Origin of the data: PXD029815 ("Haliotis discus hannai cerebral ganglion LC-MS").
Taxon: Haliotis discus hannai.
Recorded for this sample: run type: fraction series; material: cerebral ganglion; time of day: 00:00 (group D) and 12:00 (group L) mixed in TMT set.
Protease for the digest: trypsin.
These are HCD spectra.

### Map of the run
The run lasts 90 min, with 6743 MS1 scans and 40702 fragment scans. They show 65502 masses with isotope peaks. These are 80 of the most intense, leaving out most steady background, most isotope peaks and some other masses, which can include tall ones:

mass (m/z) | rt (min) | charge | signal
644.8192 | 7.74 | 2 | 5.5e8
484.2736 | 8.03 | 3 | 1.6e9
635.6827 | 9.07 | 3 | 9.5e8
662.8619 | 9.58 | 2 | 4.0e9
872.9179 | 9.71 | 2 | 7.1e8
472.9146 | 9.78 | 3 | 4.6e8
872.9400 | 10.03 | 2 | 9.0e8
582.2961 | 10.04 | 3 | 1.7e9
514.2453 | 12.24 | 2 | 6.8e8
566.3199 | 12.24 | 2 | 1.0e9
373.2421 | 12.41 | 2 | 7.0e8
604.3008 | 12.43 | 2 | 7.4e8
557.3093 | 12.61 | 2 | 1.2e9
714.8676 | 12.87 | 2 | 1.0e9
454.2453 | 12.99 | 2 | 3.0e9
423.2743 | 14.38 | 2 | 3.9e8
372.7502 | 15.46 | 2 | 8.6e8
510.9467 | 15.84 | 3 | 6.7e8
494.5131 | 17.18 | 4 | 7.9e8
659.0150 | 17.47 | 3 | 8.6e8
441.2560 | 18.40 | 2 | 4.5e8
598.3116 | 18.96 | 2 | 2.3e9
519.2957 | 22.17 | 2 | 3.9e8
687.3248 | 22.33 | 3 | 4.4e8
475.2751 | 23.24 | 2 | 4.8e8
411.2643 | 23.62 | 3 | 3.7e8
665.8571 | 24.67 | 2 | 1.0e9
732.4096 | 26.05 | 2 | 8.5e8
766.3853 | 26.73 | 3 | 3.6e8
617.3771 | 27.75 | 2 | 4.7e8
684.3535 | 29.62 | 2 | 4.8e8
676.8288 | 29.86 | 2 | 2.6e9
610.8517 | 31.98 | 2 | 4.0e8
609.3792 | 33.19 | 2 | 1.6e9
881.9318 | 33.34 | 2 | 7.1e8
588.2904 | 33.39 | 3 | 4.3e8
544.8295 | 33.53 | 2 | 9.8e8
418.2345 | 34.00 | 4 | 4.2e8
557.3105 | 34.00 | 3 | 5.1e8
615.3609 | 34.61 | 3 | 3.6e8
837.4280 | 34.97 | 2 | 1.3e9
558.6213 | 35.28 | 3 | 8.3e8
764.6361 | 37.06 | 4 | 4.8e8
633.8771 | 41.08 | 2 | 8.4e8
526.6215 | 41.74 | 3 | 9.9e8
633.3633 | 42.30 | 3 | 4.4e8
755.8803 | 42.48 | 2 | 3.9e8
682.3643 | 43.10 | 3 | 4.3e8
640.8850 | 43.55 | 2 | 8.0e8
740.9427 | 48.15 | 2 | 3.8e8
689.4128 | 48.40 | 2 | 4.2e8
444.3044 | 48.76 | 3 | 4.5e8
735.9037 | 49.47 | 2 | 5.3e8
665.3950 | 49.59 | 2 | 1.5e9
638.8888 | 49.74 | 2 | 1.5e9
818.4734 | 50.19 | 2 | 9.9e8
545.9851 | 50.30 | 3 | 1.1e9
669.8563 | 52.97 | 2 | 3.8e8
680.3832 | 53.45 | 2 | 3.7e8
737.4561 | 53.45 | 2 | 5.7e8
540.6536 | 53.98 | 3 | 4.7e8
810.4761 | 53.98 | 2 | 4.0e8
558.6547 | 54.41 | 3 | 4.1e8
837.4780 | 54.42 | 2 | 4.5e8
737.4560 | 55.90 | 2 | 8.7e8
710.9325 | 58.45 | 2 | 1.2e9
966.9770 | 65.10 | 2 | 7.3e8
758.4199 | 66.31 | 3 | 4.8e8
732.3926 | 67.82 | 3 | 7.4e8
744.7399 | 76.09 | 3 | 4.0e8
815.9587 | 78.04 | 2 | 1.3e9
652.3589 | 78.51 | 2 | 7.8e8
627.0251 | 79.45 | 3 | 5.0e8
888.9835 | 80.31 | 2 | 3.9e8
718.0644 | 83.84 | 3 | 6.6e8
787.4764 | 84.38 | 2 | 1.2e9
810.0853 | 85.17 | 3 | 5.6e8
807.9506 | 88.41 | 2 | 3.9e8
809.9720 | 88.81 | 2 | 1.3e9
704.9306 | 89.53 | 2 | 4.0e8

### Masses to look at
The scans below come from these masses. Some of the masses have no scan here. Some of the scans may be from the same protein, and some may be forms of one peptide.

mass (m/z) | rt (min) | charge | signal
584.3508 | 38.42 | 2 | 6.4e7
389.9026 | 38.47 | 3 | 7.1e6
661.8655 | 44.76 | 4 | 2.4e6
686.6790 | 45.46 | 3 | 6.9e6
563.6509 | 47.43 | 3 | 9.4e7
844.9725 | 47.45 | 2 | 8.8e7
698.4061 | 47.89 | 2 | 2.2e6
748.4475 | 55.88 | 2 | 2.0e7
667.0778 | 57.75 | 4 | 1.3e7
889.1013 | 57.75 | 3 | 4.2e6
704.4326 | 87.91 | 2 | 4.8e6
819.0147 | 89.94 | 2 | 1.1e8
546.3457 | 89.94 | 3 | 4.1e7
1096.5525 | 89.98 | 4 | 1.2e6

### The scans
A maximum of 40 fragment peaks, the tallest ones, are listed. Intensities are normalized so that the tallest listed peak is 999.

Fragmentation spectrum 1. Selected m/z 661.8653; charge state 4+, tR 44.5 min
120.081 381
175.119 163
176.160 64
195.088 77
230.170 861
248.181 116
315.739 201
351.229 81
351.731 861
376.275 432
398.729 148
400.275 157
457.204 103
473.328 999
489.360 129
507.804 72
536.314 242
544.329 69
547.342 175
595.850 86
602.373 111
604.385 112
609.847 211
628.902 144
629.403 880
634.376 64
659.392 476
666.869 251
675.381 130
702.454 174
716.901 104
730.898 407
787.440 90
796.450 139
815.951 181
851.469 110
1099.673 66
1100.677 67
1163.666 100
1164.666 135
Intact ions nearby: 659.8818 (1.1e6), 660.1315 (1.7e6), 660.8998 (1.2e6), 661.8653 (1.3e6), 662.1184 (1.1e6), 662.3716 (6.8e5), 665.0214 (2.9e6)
Best candidate: [TMT6plex]-K[TMT6plex]DPSAGGFNQLGAFHGEPK[TMT6plex] (0.99)
Source protein: Hemocyanin type 1 (A0A7R6RYX0, Haliotis discus)
Labelled peaks: 120.081 (imm. F), 195.088 (internal HG), 230.170 (intact tag), 351.731 (b2^2+), 376.275 (y1), 398.729 (y5^2+), 473.328 (y2), 507.804 (b6^2+), 536.314 (b7^2+), 602.373 (y3), 609.847 (b8^2+), 659.392 (y4), 666.869 (b9^2+), 702.454 (b2), 730.898 (b10^2+), 787.440 (b11^2+), 796.450 (y5), 815.951 (b12^2+), 851.469 (b13^2+)

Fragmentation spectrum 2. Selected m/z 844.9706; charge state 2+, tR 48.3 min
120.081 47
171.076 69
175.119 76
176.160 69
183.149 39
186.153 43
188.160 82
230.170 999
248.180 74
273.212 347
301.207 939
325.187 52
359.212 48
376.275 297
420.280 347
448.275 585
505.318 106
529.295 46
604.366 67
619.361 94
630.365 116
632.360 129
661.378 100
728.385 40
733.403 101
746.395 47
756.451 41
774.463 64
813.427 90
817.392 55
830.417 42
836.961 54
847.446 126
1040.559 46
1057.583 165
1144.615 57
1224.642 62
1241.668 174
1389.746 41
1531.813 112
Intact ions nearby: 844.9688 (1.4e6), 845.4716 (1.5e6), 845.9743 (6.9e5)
Best candidate: [TMT6plex]-AFPSPLNNNEK[TMT6plex] (0.99)
Source protein: Hemocyanin type 1 (A0A7R6RYX0, Haliotis discus)
Labelled peaks: 120.081 (imm. F), 230.170 (intact tag), 273.212 (a1), 301.207 (b1), 325.187 (internal PLN), 376.275 (y1), 420.280 (a2), 448.275 (b2), 505.318 (y2), 529.295 (y7^2+), 604.366 (a4), 619.361 (y3), 632.360 (b4), 733.403 (y4), 830.417 (y5-NH3), 847.446 (y5), 1040.559 (y7-NH3), 1057.583 (y7), 1144.615 (y8), 1224.642 (y9-NH3), 1241.668 (y9)

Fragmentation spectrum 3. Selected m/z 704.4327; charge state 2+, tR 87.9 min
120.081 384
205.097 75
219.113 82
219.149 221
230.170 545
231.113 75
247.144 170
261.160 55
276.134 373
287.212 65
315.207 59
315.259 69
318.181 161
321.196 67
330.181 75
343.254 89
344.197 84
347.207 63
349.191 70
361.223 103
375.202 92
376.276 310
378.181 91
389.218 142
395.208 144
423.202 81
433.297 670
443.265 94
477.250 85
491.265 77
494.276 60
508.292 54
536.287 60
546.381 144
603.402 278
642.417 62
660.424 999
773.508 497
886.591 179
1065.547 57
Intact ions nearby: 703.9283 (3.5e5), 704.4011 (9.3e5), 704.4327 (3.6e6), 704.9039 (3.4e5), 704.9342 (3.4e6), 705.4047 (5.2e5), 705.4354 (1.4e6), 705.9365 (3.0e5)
Best candidate: VFAGFLLGGIGK[TMT6plex] (0.99)
Source protein: Hemocyanin type 1 (A0A7R6RYX0, Haliotis discus)
Labelled peaks: 120.081 (imm. F), 205.097 (internal GF), 219.113 (internal FA), 219.149 (a2), 230.170 (intact tag), 247.144 (b2), 261.160 (internal FL), 276.134 (internal FAG), 318.181 (b3), 347.207 (a4), 375.202 (b4), 376.276 (y1), 389.218 (internal AGFL), 423.202 (internal FAGF), 433.297 (y2), 546.381 (y3), 603.402 (y4), 660.424 (y5), 773.508 (y6), 886.591 (y7)

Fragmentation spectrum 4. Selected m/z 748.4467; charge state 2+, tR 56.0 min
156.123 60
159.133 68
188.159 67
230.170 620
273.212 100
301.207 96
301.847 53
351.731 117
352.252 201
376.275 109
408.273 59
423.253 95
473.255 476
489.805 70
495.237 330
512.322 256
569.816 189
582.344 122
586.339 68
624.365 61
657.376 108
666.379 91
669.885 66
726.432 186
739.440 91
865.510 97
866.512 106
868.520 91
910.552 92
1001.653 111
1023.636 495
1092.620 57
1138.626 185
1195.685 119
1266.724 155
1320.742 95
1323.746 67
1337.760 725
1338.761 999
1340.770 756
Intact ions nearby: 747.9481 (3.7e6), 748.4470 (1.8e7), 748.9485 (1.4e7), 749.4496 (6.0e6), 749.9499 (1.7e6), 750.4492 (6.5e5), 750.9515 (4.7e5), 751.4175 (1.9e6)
Best candidate: no peptide assigned

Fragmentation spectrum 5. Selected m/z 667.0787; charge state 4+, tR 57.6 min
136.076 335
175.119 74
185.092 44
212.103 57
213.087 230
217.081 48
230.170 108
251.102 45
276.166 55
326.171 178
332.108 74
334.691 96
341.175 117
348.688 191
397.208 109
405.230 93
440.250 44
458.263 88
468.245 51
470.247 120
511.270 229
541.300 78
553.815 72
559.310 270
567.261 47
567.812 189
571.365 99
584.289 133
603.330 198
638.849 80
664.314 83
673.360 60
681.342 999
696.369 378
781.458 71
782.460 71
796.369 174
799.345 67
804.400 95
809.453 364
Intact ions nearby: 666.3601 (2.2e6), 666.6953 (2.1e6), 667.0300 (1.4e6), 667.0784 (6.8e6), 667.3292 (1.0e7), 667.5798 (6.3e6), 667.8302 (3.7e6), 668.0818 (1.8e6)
Best candidate: [TMT6plex]-PMTHLPDLAASEDYVDPNGHTR (0.99)
Source protein: Hemocyanin type 1 (A0A7R6RYX0, Haliotis discus)
Labelled peaks: 136.076 (imm. Y), 175.119 (y1), 185.092 (internal PD-CO), 212.103 (internal PN), 213.087 (internal PD), 217.081 (internal SE), 230.170 (intact tag), 276.166 (y2), 326.171 (internal LPD), 332.108 (internal SED), 341.175 (y6^2+), 348.688 (b4^2+), 397.208 (internal PDLA), 405.230 (b5^2+), 440.250 (b2-H2O), 458.263 (b2), 468.245 (internal PDLAA), 470.247 (y4), 511.270 (b7^2+), 541.300 (b3-H2O), 559.310 (b3), 567.261 (y5-NH3), 567.812 (b8^2+), 584.289 (y5), 603.330 (b9^2+), 638.849 (b10^2+), 664.314 (y6-NH3), 673.360 (b11-H2O^2+), 681.342 (y6), 696.369 (b4), 781.458 (a5), 782.460 (a5 M+1), 796.369 (y7), 804.400 (b13^2+), 809.453 (b5)

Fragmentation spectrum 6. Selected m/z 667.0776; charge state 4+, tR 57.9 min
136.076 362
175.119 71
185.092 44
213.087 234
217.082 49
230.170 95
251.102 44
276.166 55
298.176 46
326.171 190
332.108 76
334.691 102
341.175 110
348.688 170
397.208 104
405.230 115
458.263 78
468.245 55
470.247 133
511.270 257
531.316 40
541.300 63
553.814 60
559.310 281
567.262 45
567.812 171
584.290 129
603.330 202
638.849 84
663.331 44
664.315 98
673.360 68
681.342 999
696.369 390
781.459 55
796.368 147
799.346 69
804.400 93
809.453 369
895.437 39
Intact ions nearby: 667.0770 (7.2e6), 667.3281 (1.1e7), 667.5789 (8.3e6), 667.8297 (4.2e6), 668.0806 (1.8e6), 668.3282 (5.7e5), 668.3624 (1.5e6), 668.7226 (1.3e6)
The same precursor as scan 5 and at about the same time. The peaks in common include that scan's b13^2+, y1, y2, y4, y5, y6, y6^2+ and y7.
Best candidate: [TMT6plex]-PMTHLPDLAASEDYVDPNGHTR (0.99)
Source protein: Hemocyanin type 1 (A0A7R6RYX0, Haliotis discus)
Labelled peaks: 136.076 (imm. Y), 175.119 (y1), 185.092 (internal PD-CO), 213.087 (internal PD), 217.082 (internal SE), 230.170 (intact tag), 276.166 (y2), 326.171 (internal LPD), 332.108 (internal SED), 341.175 (y6^2+), 348.688 (b4^2+), 397.208 (internal PDLA), 405.230 (b5^2+), 458.263 (b2), 468.245 (internal PDLAA), 470.247 (y4), 511.270 (b7^2+), 531.316 (a3), 541.300 (b3-H2O), 559.310 (b3), 567.262 (y5-NH3), 567.812 (b8^2+), 584.290 (y5), 603.330 (b9^2+), 638.849 (b10^2+), 663.331 (y6-H2O), 664.315 (y6-NH3), 673.360 (b11-H2O^2+), 681.342 (y6), 696.369 (b4), 781.459 (a5), 796.368 (y7), 804.400 (b13^2+), 809.453 (b5), 895.437 (y8)

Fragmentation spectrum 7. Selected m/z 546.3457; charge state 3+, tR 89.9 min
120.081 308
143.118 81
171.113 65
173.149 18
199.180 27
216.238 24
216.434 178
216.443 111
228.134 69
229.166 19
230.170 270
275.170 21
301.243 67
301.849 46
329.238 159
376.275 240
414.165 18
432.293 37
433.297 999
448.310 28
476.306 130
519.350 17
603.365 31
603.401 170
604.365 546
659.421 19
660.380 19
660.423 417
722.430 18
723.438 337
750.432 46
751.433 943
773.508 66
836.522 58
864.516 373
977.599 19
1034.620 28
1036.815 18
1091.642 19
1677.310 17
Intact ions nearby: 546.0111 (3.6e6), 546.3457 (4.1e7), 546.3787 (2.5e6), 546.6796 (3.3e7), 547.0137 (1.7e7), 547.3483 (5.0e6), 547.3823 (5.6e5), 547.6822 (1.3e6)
Against scan 3, this peptide measures about 229.16 Da heavier. The peaks in common include that scan's y1, y2, y4, y5 and y6. Shifted by that mass: scan 3's b2 to 476.306, b4 to 604.365.
Best candidate: [TMT6plex]-VFAGFLLGGIGK[TMT6plex] (0.99)
Source protein: Hemocyanin type 1 (A0A7R6RYX0, Haliotis discus)
Labelled peaks: 120.081 (imm. F), 143.118 (internal LG-CO), 171.113 (internal LG), 228.134 (internal LGG), 230.170 (intact tag), 301.243 (a1), 329.238 (b1), 376.275 (y1), 433.297 (y2), 448.310 (a2), 476.306 (b2), 519.350 (a3), 603.401 (y4), 604.365 (b4), 660.423 (y5), 723.438 (a5), 751.433 (b5), 773.508 (y6), 836.522 (a6), 864.516 (b6), 977.599 (b7), 1034.620 (b8), 1091.642 (b9)

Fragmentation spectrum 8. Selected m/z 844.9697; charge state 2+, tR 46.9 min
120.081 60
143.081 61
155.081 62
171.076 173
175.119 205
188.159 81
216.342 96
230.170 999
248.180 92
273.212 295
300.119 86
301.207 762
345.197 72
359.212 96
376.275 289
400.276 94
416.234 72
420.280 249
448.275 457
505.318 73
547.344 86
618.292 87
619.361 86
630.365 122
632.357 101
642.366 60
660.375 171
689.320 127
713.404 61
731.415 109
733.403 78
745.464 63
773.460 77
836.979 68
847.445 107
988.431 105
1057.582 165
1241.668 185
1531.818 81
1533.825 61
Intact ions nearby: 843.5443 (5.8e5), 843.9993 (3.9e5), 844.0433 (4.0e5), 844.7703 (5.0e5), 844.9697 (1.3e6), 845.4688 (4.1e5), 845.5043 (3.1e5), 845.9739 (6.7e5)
The same precursor as scan 2. The peaks in common include scan 2's b4, y1, y2, y3, y4, y5, y7 and y9.
Best candidate: [TMT6plex]-AFPSPLNNNEK[TMT6plex] (0.99)
Source protein: Hemocyanin type 1 (A0A7R6RYX0, Haliotis discus)
Labelled peaks: 120.081 (imm. F), 230.170 (intact tag), 273.212 (a1), 301.207 (b1), 376.275 (y1), 420.280 (a2), 448.275 (b2), 505.318 (y2), 619.361 (y3), 632.357 (b4), 733.403 (y4), 847.445 (y5), 1057.582 (y7), 1241.668 (y9)

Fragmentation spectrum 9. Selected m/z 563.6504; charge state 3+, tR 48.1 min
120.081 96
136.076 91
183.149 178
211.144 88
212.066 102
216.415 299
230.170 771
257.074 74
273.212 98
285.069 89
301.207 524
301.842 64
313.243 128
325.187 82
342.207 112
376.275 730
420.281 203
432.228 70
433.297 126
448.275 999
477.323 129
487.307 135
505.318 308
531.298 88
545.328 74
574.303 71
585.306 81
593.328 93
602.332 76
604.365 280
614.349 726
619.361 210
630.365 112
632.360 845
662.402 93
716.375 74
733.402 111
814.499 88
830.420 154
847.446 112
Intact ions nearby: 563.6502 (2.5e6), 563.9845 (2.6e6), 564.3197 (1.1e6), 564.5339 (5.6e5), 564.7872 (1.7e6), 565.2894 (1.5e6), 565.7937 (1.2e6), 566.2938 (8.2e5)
Same neutral mass as scan 2, in a different charge state and at about the same time. The peaks in common include scan 2's b1, b2, b4, y1, y2, y3, y4 and y5.
Best candidate: [TMT6plex]-AFPSPLNNNEK[TMT6plex] (0.99)
Source protein: Hemocyanin type 1 (A0A7R6RYX0, Haliotis discus)
Labelled peaks: 120.081 (imm. F), 183.149 (internal PL-CO), 211.144 (internal PL), 230.170 (intact tag), 273.212 (a1), 301.207 (b1), 325.187 (internal PLN), 376.275 (y1), 420.281 (a2), 448.275 (b2), 487.307 (y2-H2O), 505.318 (y2), 545.328 (b3), 602.332 (y3-NH3), 604.365 (a4), 614.349 (b4-H2O), 619.361 (y3), 632.360 (b4), 716.375 (y4-NH3), 733.402 (y4), 830.420 (y5-NH3), 847.446 (y5)

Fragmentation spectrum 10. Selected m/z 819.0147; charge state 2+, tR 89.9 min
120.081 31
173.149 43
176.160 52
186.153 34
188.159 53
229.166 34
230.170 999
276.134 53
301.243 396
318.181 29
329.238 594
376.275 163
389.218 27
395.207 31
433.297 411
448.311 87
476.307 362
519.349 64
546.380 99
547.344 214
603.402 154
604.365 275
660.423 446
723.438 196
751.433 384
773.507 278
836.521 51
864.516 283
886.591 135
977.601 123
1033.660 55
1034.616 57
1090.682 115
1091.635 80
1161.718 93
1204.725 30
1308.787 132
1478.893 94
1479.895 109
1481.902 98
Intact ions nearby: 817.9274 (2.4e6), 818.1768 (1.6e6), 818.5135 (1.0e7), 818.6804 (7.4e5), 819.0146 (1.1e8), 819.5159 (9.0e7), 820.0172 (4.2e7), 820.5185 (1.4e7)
Same neutral mass as scan 7, at another charge and at about the same time. Shared peaks include scan 7's b7, b8, b9, y1, y2, y4, y5 and y6.
Best candidate: [TMT6plex]-VFAGFLLGGIGK[TMT6plex] (0.99)
Source protein: Hemocyanin type 1 (A0A7R6RYX0, Haliotis discus)
Labelled peaks: 120.081 (imm. F), 230.170 (intact tag), 276.134 (internal FAG), 301.243 (a1), 318.181 (internal GFL), 329.238 (b1), 376.275 (y1), 389.218 (internal AGFL), 433.297 (y2), 448.311 (a2), 476.307 (b2), 519.349 (a3), 546.380 (y3), 547.344 (b3), 603.402 (y4), 604.365 (b4), 660.423 (y5), 723.438 (a5), 751.433 (b5), 773.507 (y6), 836.521 (a6), 864.516 (b6), 886.591 (y7), 977.601 (b7), 1033.660 (y8), 1034.616 (b8), 1090.682 (y9), 1091.635 (b9), 1161.718 (y10), 1204.725 (b10), 1308.787 (y11)

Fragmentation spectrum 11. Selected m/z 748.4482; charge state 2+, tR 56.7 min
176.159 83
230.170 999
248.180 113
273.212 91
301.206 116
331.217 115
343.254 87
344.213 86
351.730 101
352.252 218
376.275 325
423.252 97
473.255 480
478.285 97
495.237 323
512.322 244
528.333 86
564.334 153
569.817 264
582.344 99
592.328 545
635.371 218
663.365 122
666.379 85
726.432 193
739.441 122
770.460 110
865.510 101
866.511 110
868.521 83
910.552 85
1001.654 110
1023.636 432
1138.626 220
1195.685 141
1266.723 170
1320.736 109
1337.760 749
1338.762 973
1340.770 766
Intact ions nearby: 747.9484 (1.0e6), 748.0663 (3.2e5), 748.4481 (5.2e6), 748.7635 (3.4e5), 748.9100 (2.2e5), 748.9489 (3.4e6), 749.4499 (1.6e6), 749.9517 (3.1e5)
Best candidate: unassigned

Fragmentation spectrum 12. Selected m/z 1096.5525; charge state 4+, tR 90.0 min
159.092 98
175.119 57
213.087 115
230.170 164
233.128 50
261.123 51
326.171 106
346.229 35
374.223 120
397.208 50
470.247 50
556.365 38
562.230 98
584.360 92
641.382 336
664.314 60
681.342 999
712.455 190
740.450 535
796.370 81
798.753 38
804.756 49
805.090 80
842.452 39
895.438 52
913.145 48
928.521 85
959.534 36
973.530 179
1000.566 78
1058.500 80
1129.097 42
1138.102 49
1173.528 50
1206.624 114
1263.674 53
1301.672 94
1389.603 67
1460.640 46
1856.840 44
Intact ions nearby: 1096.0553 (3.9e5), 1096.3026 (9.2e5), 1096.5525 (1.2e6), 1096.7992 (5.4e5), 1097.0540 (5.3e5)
Best candidate: [TMT6plex]-GSPIGVPYWDWTK[TMT6plex]PMTHLPDLAASEDYVDPNGHTR selected as M+2 (0.99)
Source protein: Hemocyanin type 1 (A0A7R6RYX0, Haliotis discus)
Labelled peaks: 159.092 (imm. W), 175.119 (y1), 213.087 (internal PD), 230.170 (intact tag), 233.128 (internal PY-CO), 261.123 (internal PY), 326.171 (internal LPD), 346.229 (a2), 374.223 (b2), 397.208 (internal PDLA), 470.247 (y4), 556.365 (a4), 562.230 (internal PYWD), 584.360 (b4), 641.382 (b5), 664.314 (y6-NH3), 681.342 (y6), 712.455 (a6), 740.450 (b6), 796.370 (y7), 804.756 (b17^3+), 805.090 (b17^3+ M+1), 842.452 (b18^3+), 895.438 (y8), 913.145 (b20^3+), 973.530 (b13^2+), 1000.566 (b8), 1058.500 (y9), 1129.097 (b16-H2O^2+), 1138.102 (b16^2+), 1173.528 (y10), 1206.624 (b17^2+), 1301.672 (b10), 1389.603 (y12), 1460.640 (y13), 1856.840 (y17)

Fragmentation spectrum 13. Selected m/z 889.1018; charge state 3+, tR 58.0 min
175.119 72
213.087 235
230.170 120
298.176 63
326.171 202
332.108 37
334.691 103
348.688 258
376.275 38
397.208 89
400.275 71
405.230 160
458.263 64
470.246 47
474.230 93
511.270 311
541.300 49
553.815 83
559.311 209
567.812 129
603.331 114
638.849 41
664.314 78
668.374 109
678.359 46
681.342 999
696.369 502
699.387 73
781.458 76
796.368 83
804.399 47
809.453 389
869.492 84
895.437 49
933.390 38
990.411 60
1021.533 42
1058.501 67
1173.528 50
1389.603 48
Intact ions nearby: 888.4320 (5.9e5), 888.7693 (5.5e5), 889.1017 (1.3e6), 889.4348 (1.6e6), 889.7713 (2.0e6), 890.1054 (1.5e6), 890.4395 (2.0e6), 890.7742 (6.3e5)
Same neutral mass as scan 5, at another charge and at about the same time. The peaks in common include scan 5's b8^2+, b9^2+, b10^2+, b13^2+, y1, y4, y6 and y7.
Best candidate: [TMT6plex]-PMTHLPDLAASEDYVDPNGHTR (0.99)
Source protein: Hemocyanin type 1 (A0A7R6RYX0, Haliotis discus)
Labelled peaks: 175.119 (y1), 213.087 (internal PD), 230.170 (intact tag), 326.171 (internal LPD), 332.108 (internal SED), 348.688 (b4^2+), 397.208 (internal PDLA), 405.230 (b5^2+), 458.263 (b2), 470.246 (y4), 511.270 (b7^2+), 541.300 (b3-H2O), 559.311 (b3), 567.812 (b8^2+), 603.331 (b9^2+), 638.849 (b10^2+), 664.314 (y6-NH3), 668.374 (a4), 678.359 (b4-H2O), 681.342 (y6), 696.369 (b4), 781.458 (a5), 796.368 (y7), 804.399 (b13^2+), 809.453 (b5), 895.437 (y8), 1021.533 (b7), 1058.501 (y9), 1173.528 (y10), 1389.603 (y12)

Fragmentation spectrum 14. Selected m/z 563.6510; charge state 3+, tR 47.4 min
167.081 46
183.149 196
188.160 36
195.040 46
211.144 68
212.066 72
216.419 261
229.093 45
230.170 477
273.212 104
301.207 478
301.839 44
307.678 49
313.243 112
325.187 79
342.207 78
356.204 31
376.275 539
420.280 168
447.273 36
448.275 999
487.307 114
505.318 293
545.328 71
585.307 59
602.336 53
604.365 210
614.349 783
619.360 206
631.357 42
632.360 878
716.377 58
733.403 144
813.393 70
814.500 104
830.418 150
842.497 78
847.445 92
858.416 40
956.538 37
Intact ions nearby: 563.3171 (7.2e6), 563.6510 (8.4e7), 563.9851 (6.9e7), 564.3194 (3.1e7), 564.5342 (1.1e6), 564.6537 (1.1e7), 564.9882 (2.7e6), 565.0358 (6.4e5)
The same precursor as scan 9. Recurring here: scan 9's b2, b3, b4, y1, y2, y3, y4 and y5.
Best candidate: [TMT6plex]-AFPSPLNNNEK[TMT6plex] (0.99)
Source protein: Hemocyanin type 1 (A0A7R6RYX0, Haliotis discus)
Labelled peaks: 183.149 (internal PL-CO), 211.144 (internal PL), 229.093 (internal NN), 230.170 (intact tag), 273.212 (a1), 301.207 (b1), 325.187 (internal PLN), 376.275 (y1), 420.280 (a2), 448.275 (b2), 487.307 (y2-H2O), 505.318 (y2), 545.328 (b3), 602.336 (y3-NH3), 604.365 (a4), 614.349 (b4-H2O), 619.360 (y3), 632.360 (b4), 716.377 (y4-NH3), 733.403 (y4), 814.500 (a6), 830.418 (y5-NH3), 842.497 (b6), 847.445 (y5), 956.538 (b7)

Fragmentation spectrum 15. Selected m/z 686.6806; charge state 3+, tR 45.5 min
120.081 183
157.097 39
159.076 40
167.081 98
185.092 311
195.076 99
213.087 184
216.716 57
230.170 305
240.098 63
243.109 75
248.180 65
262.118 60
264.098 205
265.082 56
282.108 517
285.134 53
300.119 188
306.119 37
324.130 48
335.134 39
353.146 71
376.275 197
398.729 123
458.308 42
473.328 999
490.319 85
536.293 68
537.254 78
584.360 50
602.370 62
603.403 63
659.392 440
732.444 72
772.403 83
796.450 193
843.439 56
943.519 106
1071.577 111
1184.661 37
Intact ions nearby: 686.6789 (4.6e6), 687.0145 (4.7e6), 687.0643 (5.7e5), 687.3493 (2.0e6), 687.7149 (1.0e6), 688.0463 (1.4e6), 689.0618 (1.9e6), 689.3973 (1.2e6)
Relative to scan 1, the neutral mass is about 586.41 Da lighter. Shared peaks include that scan's y1, y2, y3, y4, y5 and y5^2+.
Best candidate: DPSAGGFNQLGAFHGEPK[TMT6plex] (0.99)
Source protein: Hemocyanin type 1 (A0A7R6RYX0, Haliotis discus)
Labelled peaks: 120.081 (imm. F), 159.076 (internal SA), 185.092 (a2), 195.076 (b2-H2O), 213.087 (b2), 230.170 (intact tag), 243.109 (internal NQ), 262.118 (internal FN), 282.108 (b3-H2O), 285.134 (internal FH), 300.119 (b3), 306.119 (internal HGE-H2O), 324.130 (internal HGE), 353.146 (b4-H2O), 376.275 (y1), 398.729 (y5^2+), 473.328 (y2), 536.293 (y8^2+), 584.360 (y3-H2O), 602.370 (y3), 659.392 (y4), 796.450 (y5), 943.519 (y6), 1071.577 (y8), 1184.661 (y9)

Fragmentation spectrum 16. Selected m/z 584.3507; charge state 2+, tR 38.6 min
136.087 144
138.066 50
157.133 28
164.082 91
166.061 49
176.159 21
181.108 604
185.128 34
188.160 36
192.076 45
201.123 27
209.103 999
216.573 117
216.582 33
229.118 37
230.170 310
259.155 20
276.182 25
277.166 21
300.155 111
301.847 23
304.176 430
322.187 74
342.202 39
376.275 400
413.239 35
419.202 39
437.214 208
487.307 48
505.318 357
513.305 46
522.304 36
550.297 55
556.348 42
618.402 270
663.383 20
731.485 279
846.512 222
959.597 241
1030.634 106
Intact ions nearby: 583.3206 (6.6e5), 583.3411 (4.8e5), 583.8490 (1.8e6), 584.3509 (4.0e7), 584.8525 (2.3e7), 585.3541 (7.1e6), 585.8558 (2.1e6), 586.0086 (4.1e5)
Best candidate: HALDLLEK[TMT6plex] (0.99)
Source protein: Hemocyanin type 1 (A0A7R6RYX0, Haliotis discus)
Labelled peaks: 157.133 (internal AL-CO), 181.108 (a2), 185.128 (internal AL), 201.123 (internal LD-CO), 209.103 (b2), 229.118 (internal LD), 230.170 (intact tag), 300.155 (internal ALD), 304.176 (b3-H2O), 322.187 (b3), 342.202 (internal LDL), 376.275 (y1), 413.239 (internal ALDL), 419.202 (b4-H2O), 437.214 (b4), 487.307 (y2-H2O), 505.318 (y2), 522.304 (a5), 550.297 (b5), 618.402 (y3), 663.383 (b6), 731.485 (y4), 846.512 (y5), 959.597 (y6), 1030.634 (y7)

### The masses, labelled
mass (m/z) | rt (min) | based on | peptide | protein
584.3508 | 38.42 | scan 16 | HALDLLEK[TMT6plex] | Hemocyanin type 1 (A0A7R6RYX0)
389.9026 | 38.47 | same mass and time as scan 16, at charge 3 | HALDLLEK[TMT6plex] | Hemocyanin type 1 (A0A7R6RYX0)
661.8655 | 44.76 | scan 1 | [TMT6plex]-K[TMT6plex]DPSAGGFNQLGAFHGEPK[TMT6plex] | Hemocyanin type 1 (A0A7R6RYX0)
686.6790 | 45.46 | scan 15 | DPSAGGFNQLGAFHGEPK[TMT6plex] | Hemocyanin type 1 (A0A7R6RYX0)
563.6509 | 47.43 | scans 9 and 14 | [TMT6plex]-AFPSPLNNNEK[TMT6plex] | Hemocyanin type 1 (A0A7R6RYX0)
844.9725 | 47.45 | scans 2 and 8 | [TMT6plex]-AFPSPLNNNEK[TMT6plex] | Hemocyanin type 1 (A0A7R6RYX0)
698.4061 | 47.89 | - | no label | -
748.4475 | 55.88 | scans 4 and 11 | no label | -
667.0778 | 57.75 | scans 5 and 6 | [TMT6plex]-PMTHLPDLAASEDYVDPNGHTR | Hemocyanin type 1 (A0A7R6RYX0)
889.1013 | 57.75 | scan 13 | [TMT6plex]-PMTHLPDLAASEDYVDPNGHTR | Hemocyanin type 1 (A0A7R6RYX0)
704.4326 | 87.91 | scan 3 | VFAGFLLGGIGK[TMT6plex] | Hemocyanin type 1 (A0A7R6RYX0)
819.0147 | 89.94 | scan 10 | [TMT6plex]-VFAGFLLGGIGK[TMT6plex] | Hemocyanin type 1 (A0A7R6RYX0)
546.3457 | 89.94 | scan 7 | [TMT6plex]-VFAGFLLGGIGK[TMT6plex] | Hemocyanin type 1 (A0A7R6RYX0)
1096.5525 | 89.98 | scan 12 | [TMT6plex]-GSPIGVPYWDWTK[TMT6plex]PMTHLPDLAASEDYVDPNGHTR selected as M+2 | Hemocyanin type 1 (A0A7R6RYX0)

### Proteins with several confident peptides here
- Scans 1, 2, 3, 5, 6, 7, 8, 9, 10, 12, 13, 14, 15 and 16: 7 peptides of Hemocyanin type 1 (A0A7R6RYX0, Haliotis discus). These scans cover residues 523-557, 688-698, 745-756 and 872-897 of its 3420 residues.